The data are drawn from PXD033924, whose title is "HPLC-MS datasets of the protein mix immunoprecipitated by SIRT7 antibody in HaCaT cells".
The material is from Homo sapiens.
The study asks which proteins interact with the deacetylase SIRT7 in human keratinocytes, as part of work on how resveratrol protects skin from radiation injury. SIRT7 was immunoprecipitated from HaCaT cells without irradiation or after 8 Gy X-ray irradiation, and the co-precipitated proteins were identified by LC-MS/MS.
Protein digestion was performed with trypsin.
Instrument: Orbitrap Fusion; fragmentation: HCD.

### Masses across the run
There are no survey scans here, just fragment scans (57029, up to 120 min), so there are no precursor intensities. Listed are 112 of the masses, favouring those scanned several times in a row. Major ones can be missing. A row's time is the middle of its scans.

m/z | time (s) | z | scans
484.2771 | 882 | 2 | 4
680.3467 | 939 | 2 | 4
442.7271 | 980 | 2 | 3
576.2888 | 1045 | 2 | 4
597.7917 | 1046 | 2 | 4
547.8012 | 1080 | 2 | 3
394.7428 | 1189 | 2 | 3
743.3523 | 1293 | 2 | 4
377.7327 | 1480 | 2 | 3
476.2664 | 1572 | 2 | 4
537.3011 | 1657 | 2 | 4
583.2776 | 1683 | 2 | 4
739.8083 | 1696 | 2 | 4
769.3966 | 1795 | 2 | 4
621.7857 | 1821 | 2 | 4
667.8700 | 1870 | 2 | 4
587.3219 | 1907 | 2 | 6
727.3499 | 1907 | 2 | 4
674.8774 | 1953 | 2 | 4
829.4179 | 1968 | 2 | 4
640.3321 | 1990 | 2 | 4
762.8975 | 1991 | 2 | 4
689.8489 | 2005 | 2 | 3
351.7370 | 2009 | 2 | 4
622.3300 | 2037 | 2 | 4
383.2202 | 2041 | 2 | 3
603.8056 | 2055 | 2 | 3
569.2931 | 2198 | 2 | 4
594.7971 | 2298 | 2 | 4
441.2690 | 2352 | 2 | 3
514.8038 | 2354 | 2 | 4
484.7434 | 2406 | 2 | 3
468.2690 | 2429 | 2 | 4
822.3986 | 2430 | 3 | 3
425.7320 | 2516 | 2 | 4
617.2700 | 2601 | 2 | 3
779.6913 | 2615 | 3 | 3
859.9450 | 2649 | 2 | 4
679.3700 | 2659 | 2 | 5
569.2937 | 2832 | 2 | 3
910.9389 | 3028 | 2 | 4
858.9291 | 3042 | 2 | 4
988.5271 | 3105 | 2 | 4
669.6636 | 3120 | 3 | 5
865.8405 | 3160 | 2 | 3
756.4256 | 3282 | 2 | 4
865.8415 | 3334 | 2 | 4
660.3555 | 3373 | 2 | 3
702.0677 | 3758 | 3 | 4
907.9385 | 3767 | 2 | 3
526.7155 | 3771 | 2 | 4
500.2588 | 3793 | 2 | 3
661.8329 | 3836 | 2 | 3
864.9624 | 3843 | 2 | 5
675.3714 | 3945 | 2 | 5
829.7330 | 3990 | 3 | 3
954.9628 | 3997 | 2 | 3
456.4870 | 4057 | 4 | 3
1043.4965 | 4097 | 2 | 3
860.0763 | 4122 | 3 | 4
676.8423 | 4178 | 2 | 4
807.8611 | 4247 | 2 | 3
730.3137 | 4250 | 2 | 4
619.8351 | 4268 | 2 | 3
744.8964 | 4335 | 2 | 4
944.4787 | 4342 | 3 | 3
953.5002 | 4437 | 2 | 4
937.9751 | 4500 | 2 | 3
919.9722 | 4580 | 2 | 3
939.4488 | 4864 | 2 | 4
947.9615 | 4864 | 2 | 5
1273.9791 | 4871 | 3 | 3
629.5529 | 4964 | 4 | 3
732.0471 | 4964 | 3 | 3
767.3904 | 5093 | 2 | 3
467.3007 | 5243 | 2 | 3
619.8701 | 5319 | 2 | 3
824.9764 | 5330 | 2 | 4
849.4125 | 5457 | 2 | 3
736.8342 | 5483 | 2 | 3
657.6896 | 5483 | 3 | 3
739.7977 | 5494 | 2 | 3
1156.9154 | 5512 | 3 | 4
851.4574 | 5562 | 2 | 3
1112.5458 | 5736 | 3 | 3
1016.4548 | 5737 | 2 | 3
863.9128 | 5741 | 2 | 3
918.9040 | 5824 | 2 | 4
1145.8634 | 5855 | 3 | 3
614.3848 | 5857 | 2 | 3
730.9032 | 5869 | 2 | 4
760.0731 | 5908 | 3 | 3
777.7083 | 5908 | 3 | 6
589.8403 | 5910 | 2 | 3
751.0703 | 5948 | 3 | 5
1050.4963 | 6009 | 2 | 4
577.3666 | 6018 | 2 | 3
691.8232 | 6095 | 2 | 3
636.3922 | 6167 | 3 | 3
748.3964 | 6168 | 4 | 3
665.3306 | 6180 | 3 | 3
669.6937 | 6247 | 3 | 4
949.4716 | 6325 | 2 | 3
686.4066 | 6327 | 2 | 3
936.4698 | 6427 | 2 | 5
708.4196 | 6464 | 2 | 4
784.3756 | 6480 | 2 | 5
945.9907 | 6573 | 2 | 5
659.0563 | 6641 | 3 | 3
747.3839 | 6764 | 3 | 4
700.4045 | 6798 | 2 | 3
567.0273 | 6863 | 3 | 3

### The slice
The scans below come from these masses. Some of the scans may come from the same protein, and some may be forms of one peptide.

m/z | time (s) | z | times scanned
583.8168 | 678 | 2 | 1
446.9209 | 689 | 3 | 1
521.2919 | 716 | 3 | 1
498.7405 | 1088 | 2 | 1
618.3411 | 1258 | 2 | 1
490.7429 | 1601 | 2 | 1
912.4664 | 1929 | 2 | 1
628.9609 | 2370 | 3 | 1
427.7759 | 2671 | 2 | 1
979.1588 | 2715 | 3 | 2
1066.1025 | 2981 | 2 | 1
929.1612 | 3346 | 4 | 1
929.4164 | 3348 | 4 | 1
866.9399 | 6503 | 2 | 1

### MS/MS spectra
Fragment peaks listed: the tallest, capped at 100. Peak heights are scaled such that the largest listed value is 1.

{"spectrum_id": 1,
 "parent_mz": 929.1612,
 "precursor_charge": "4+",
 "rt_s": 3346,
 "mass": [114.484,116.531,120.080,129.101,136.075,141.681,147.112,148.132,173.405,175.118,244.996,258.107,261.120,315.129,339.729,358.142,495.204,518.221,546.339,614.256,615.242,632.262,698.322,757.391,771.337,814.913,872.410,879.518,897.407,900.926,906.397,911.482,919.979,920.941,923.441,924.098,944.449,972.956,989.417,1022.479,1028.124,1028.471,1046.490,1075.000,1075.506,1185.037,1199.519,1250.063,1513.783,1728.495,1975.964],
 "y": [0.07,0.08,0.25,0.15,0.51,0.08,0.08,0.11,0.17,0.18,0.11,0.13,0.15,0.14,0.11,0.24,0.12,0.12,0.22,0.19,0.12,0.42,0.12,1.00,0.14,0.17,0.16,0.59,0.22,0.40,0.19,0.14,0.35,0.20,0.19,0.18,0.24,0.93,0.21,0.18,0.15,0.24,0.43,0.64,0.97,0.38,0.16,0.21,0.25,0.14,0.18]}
Candidates:
* QGSGSSQPMEVQEGYGFGSGDDPYSSAEPHVSGVKR [90%]
Source protein: Transcription intermediary factor 1-beta (TRIM28, Q13263)
Assigned peaks:
  175.118 y1
  546.339 y5
  879.518 y8
  1513.783 y14
  757.391 y14^2
  814.913 y15^2
  872.410 y16^2
  900.926 y17^2
  944.449 y18^2
  972.956 y19^2
  1046.490 y20^2
  1075.000 y21^2
  1185.037 y23^2
  1028.124 y29^3
  632.262 b7
  989.417 b10
  614.256 b7-H2O
  615.242 b7-NH3
  1199.519 b12-NH3
  258.107 internal-QE
  315.129 internal-QEG
  358.142 internal-PME
  120.080 Imm-F
  136.075 Imm-Y
  1075.506 y21^2 iso1

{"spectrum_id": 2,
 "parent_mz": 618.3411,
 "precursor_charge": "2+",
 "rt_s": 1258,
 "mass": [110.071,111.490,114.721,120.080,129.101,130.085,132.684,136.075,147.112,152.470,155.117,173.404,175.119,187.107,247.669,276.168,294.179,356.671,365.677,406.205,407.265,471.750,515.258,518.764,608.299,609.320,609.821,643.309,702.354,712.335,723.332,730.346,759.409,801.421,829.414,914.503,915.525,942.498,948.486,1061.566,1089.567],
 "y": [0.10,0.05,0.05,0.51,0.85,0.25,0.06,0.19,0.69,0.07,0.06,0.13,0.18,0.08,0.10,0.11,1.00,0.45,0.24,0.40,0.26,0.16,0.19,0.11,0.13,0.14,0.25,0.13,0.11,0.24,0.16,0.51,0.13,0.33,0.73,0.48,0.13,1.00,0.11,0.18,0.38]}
Candidates:
* RASAEQSVLFK [99%]
Source protein: Beta/gamma crystallin domain-containing protein 1 (CRYBG1, Q9Y4K1)
Assigned peaks:
  147.112 y1
  294.179 y2
  407.265 y3
  515.258 b5
  643.309 b6
  730.346 b7
  365.677 b7^2
  829.414 b8
  942.498 b9
  471.750 b9^2
  1089.567 b10
  129.101 y1-H2O
  130.085 y1-NH3
  276.168 y2-H2O
  1061.566 y10-H2O
  712.335 b7-H2O
  356.671 b7-H2O^2
  406.205 b8-H2O^2
  702.354 a7
  801.421 a8
  914.503 a9
  609.821 precursor-NH3^2
  187.107 internal-SV
  120.080 Imm-F

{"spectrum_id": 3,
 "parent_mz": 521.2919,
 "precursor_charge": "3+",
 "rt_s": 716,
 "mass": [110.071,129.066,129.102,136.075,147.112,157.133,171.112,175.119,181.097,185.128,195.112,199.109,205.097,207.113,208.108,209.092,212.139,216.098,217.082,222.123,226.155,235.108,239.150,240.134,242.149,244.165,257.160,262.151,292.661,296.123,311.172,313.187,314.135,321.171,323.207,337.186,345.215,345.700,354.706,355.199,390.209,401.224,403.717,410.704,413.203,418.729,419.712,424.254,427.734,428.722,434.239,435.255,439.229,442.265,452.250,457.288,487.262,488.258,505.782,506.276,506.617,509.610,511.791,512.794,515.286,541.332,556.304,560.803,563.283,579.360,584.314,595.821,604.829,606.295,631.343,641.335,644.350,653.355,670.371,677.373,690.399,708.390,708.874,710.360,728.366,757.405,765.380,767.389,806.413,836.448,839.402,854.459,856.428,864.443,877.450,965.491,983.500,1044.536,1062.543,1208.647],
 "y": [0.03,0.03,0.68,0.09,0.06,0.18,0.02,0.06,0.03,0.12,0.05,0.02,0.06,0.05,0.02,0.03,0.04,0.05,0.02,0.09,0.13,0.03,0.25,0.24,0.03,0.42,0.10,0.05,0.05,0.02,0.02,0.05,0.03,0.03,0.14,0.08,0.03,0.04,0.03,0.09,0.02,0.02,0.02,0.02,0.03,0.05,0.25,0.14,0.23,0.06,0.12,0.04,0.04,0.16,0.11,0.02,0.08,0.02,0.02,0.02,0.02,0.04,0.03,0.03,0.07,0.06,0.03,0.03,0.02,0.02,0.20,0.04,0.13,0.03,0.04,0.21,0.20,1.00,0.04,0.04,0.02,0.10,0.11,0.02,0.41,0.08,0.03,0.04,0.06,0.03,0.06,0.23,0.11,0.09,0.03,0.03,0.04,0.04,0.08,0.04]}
Candidates: unidentified

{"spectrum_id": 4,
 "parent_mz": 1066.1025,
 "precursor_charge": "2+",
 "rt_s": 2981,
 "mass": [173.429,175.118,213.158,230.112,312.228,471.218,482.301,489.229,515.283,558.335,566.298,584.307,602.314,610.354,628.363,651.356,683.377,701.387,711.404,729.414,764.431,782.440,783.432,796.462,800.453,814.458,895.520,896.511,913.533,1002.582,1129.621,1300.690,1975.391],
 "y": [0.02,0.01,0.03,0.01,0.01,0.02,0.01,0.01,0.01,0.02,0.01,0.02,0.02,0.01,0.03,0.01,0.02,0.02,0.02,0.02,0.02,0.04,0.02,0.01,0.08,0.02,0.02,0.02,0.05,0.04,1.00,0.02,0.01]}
Candidates:
* ILC[+71.0371]LFRPQSGRVLSAMIR [55%]
Source protein: 5-hydroxymethyl-dUMP N-hydrolase (DNPH1, O43598), if the peptide is right
Assigned peaks:
  175.118 y1
  1002.582 y9
  1129.621 b9
  800.453 b6-NH3
  896.511 b7-H2O
  213.158 internal-VL

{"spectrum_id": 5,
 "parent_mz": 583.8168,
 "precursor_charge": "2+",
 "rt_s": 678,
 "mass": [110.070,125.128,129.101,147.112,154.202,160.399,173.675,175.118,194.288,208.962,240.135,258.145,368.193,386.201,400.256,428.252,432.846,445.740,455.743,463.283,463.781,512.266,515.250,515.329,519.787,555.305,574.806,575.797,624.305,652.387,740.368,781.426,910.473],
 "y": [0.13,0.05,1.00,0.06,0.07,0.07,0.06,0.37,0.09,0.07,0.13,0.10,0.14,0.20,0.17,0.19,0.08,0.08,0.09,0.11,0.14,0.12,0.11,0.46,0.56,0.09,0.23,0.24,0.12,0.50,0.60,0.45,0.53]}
Candidates:
* GAKEEHGGLIR [99%]
Source protein: Splicing factor U2AF 65 kDa subunit (U2AF2, P26368)
Assigned peaks:
  175.118 y1
  515.329 y5
  652.387 y6
  781.426 y7
  910.473 y8
  455.743 y8^2
  519.787 y9^2
  555.305 y10^2
  386.201 b4
  515.250 b5
  240.135 b3-NH3
  368.193 b4-H2O
  574.806 precursor-H2O^2
  258.145 internal-KE
  110.070 Imm-H

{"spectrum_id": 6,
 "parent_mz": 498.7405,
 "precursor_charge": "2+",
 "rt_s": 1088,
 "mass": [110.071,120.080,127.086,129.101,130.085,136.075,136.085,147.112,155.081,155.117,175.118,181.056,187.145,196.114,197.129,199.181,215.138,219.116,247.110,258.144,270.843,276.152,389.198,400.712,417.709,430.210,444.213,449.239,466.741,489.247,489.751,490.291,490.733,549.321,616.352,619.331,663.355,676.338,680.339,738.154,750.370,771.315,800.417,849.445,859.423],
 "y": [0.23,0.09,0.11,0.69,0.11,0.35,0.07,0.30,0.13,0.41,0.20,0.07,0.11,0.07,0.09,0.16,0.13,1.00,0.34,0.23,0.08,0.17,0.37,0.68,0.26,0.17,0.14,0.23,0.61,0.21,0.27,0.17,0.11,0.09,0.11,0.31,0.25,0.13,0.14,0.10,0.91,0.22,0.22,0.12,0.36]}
Candidates:
* M(+15.99)VMETIEK [99%]
Source protein: Splicing factor 3B subunit 1 (SF3B1, O75533)
Assigned peaks:
  147.112 y1
  276.152 y2
  490.291 y4
  619.331 y5
  750.370 y6
  849.445 y7
  247.110 b2
  129.101 y1-H2O
  130.085 y1-NH3
  258.144 y2-H2O
  219.116 a2
  466.741 precursor-CH4SO^2

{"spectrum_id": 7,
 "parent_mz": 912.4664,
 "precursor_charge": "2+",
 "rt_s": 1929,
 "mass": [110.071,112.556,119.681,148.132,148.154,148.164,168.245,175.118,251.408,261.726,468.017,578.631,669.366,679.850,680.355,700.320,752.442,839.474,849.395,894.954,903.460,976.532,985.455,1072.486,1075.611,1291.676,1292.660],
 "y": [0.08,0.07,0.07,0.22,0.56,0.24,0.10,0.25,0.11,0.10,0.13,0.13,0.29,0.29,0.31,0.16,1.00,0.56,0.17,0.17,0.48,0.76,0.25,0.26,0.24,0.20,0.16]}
Candidates:
* GSISSTSEVHSPPNVGLR [90%]
Source protein: PH-interacting protein (PHIP, Q8WWQ0)
Assigned peaks:
  175.118 y1
  752.442 y7
  839.474 y8
  976.532 y9
  1075.611 y10
  1291.676 y12
  985.455 b10
  1072.486 b11
  903.460 precursor-H2O^2
  110.071 Imm-H

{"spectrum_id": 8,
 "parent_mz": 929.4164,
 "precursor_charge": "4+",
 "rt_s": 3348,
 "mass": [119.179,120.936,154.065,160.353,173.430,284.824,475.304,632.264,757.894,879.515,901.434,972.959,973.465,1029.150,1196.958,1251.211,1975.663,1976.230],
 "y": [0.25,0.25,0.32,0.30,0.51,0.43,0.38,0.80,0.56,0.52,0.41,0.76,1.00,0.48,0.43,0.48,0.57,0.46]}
Candidates:
* QGSGSSQPMEVQEGYGFGSGDDPYSSAEPHVSGVKR as its M+1 isotope [30%]
* QGSGSSQPMEVQ(+0.98)EGYGFGSGDDPYSSAEPHVSGVKR [5%]
Source protein: Transcription intermediary factor 1-beta (TRIM28, Q13263), if the peptide is right
Assigned peaks for the first candidate:
  879.515 y8
  972.959 y19^2
  632.264 b7
  973.465 y19^2 iso1

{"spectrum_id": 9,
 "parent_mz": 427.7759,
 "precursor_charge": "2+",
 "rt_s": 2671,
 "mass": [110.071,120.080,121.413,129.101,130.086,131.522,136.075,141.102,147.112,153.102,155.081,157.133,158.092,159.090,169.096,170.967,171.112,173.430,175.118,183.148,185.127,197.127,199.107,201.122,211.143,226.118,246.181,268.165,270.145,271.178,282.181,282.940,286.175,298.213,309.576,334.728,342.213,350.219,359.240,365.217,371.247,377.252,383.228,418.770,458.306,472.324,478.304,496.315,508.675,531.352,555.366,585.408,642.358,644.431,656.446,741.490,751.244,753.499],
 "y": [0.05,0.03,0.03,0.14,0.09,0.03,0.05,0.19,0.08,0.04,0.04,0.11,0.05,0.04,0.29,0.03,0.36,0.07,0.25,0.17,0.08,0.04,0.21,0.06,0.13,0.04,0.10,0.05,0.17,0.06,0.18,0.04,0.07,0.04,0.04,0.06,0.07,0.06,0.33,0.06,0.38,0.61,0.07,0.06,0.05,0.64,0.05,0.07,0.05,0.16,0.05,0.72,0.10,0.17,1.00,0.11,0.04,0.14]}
Candidates:
* TPALIALR [99%]
Source protein: Aldo-keto reductase family 1 member C2 (AKR1C2, P52895) (or a close relative)
Assigned peaks:
  175.118 y1
  359.240 y3
  472.324 y4
  585.408 y5
  656.446 y6
  753.499 y7
  377.252 y7^2
  199.107 b2
  270.145 b3
  383.228 b4
  496.315 b5
  158.092 y1-NH3
  271.178 y2-NH3
  342.213 y3-NH3
  365.217 b4-H2O
  478.304 b5-H2O
  171.112 a2
  418.770 precursor-H2O^2
  141.102 internal-PA-CO
  157.133 internal-AL-CO
  169.096 internal-PA
  185.127 internal-AL
  282.181 internal-PAL
  298.213 internal-ALI

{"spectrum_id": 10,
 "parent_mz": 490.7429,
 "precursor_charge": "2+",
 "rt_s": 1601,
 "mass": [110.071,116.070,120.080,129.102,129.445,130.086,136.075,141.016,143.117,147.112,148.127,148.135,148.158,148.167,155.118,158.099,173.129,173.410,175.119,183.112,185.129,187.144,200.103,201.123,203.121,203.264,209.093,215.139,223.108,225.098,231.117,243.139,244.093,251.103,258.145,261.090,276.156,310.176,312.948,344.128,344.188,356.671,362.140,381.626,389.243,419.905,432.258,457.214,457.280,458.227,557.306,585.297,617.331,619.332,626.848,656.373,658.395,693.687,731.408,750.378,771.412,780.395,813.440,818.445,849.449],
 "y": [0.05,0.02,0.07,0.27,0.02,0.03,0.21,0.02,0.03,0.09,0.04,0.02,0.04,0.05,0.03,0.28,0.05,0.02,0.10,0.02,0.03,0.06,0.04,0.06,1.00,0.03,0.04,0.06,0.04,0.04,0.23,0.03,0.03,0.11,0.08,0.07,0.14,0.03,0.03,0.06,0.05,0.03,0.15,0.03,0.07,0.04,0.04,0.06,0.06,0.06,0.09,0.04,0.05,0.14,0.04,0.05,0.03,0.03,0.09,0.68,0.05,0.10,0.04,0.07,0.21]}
Relative to scan 6, this peptide measures about 16.00 Da lighter. Shared peaks include that scan's y1, y2, y5, y6 and y7. Shifted by that mass: scan 6's b2 to 231.117.
Candidates:
* MVMETIEK [99%]
Source protein: Splicing factor 3B subunit 1 (SF3B1, O75533)
Assigned peaks:
  147.112 y1
  276.156 y2
  389.243 y3
  619.332 y5
  750.378 y6
  849.449 y7
  231.117 b2
  129.102 y1-H2O
  130.086 y1-NH3
  258.145 y2-H2O
  203.121 a2
  187.144 internal-TI-CO
  215.139 internal-TI
  261.090 internal-ME
  344.128 internal-MET-H2O
  362.140 internal-MET

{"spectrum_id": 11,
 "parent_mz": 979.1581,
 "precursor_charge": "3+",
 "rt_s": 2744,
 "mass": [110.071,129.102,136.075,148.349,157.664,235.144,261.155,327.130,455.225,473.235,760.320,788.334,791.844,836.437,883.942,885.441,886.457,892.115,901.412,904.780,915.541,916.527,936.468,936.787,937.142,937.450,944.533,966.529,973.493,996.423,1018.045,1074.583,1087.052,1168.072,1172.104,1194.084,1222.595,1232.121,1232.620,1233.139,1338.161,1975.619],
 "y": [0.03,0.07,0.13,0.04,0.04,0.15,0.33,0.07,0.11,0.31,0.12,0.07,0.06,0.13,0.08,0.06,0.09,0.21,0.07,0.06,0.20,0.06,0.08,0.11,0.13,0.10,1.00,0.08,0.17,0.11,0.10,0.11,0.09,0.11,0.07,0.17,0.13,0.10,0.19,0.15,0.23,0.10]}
Candidates:
* YVDSEGHLYTVPIREQGNIYKPN(+0.98)NK [90%]
Source protein: Caveolin-1 (CAV1, Q03135)
Assigned peaks:
  261.155 y2
  473.235 y4
  836.437 y14^2
  1018.045 y17^2
  1074.583 y18^2
  788.334 b7
  901.412 b8
  1168.072 b20^2
  1232.121 b21^2
  1338.161 b23^2
  129.102 y1-H2O
  455.225 y4-H2O
  235.144 a2
  973.493 precursor-NH3^3
  327.130 internal-PN(+0.98)N
  110.071 Imm-H
  136.075 Imm-Y
  1232.620 b21^2 iso1

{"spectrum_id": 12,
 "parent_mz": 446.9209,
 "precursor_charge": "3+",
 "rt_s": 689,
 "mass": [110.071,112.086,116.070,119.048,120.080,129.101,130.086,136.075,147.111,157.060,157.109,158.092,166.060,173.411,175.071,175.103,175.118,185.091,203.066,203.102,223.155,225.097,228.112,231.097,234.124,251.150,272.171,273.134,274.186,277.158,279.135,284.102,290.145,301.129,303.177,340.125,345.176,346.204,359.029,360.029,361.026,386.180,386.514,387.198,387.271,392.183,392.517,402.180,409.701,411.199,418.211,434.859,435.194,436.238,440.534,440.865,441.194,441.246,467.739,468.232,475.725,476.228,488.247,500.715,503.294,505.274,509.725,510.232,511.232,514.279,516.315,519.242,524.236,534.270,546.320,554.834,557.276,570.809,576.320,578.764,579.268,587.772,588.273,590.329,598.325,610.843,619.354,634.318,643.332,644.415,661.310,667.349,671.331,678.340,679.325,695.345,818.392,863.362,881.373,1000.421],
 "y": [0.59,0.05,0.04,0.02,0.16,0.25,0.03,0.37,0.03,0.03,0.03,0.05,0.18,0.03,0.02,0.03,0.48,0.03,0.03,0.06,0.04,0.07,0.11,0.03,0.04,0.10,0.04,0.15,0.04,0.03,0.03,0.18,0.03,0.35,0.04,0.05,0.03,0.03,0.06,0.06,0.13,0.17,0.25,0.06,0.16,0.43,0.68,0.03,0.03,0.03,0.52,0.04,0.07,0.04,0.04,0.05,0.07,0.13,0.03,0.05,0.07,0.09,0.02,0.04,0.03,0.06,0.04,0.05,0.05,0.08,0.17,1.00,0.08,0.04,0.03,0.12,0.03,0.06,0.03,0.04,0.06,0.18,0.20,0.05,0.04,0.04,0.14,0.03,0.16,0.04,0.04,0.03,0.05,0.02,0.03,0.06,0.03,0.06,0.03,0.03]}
Candidates:
* TERPPNKEIVR [99%]
Source protein: Tyrosine-protein kinase BAZ1B (BAZ1B, Q9UIG0)
Assigned peaks:
  175.118 y1
  274.186 y2
  387.271 y3
  516.315 y4
  644.415 y5
  554.834 y9^2
  619.354 y10^2
  231.097 b2
  387.198 b3
  695.345 b6
  157.109 y1-H2O
  158.092 y1-NH3
  546.320 y9-NH3^2
  610.843 y10-NH3^2
  467.739 b8-H2O^2
  468.232 b8-NH3^2
  203.102 a2
  667.349 a6
  441.246 precursor-NH3^3
  112.086 Imm-R-NH3

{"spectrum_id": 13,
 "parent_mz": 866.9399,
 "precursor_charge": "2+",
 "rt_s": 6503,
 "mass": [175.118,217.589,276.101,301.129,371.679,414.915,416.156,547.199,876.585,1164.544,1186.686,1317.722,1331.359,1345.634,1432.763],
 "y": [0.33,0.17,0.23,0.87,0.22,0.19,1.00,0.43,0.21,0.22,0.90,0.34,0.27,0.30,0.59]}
Candidates:
* YHDMPDVIDFLVLR [90%]
Source protein: PH-interacting protein (PHIP, Q8WWQ0) (or a close relative)
Assigned peaks:
  175.118 y1
  1186.686 y10
  1317.722 y11
  1432.763 y12
  301.129 b2
  416.156 b3
  547.199 b4

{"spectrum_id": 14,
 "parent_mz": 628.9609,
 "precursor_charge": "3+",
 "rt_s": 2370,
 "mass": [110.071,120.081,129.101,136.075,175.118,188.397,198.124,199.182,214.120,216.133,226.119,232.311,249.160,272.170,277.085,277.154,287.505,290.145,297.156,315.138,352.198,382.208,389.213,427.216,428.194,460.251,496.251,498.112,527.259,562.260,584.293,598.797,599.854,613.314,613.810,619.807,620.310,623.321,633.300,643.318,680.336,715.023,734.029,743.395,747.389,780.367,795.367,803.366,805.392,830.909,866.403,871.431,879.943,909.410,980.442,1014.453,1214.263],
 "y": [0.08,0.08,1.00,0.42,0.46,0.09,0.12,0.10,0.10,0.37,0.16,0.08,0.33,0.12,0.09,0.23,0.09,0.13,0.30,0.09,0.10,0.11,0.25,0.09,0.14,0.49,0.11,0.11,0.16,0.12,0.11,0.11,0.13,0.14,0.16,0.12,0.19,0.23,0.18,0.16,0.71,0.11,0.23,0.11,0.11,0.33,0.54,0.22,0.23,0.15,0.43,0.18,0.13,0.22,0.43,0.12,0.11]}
Candidates:
* GDYHRYLAEFATGNDR [98%]
Source protein: 14-3-3 protein epsilon (YWHAE, P62258)
Assigned peaks:
  175.118 y1
  290.145 y2
  562.260 y5
  633.300 y6
  780.367 y7
  909.410 y8
  980.442 y9
  315.138 b5^2
  110.071 Imm-H
  120.081 Imm-F
  136.075 Imm-Y
Looks chimeric with: SKPGAAMVEM(+15.99)ADGYAVDR (3+), giving b2 216.133, y3 389.213, y4 460.251, y6 680.336, y7 795.367, y8 866.403, b9 871.431

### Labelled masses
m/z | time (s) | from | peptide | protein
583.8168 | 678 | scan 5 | GAKEEHGGLIR | U2AF2
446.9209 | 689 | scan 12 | TERPPNKEIVR | BAZ1B
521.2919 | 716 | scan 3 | unassigned | -
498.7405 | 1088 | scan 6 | M(+15.99)VMETIEK | SF3B1
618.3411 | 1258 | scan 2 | RASAEQSVLFK | CRYBG1
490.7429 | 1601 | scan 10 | MVMETIEK | SF3B1
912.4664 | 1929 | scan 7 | GSISSTSEVHSPPNVGLR | PHIP
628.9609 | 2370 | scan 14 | GDYHRYLAEFATGNDR | YWHAE
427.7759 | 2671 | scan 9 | TPALIALR | AKR1C2 (or a close relative)
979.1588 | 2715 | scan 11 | YVDSEGHLYTVPIREQGNIYKPN(+0.98)NK | CAV1
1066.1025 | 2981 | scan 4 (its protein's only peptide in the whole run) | ILC[+71.0371]LFRPQSGRVLSAMIR (uncertain) | DNPH1, if the peptide is right (rests on one peptide)
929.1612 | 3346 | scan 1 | QGSGSSQPMEVQEGYGFGSGDDPYSSAEPHVSGVKR | TRIM28
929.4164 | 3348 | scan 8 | QGSGSSQPMEVQEGYGFGSGDDPYSSAEPHVSGVKR as its M+1 isotope (only a guess) | TRIM28, if the peptide is right
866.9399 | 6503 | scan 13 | YHDMPDVIDFLVLR | PHIP (or a close relative)

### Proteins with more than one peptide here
- Scans 7 and 13: 2 peptides of PH-interacting protein (PHIP, Q8WWQ0). These scans cover residues 673-690 and 1042-1055 of its 1821 residues. 1 of the peptides could also come from a close relative.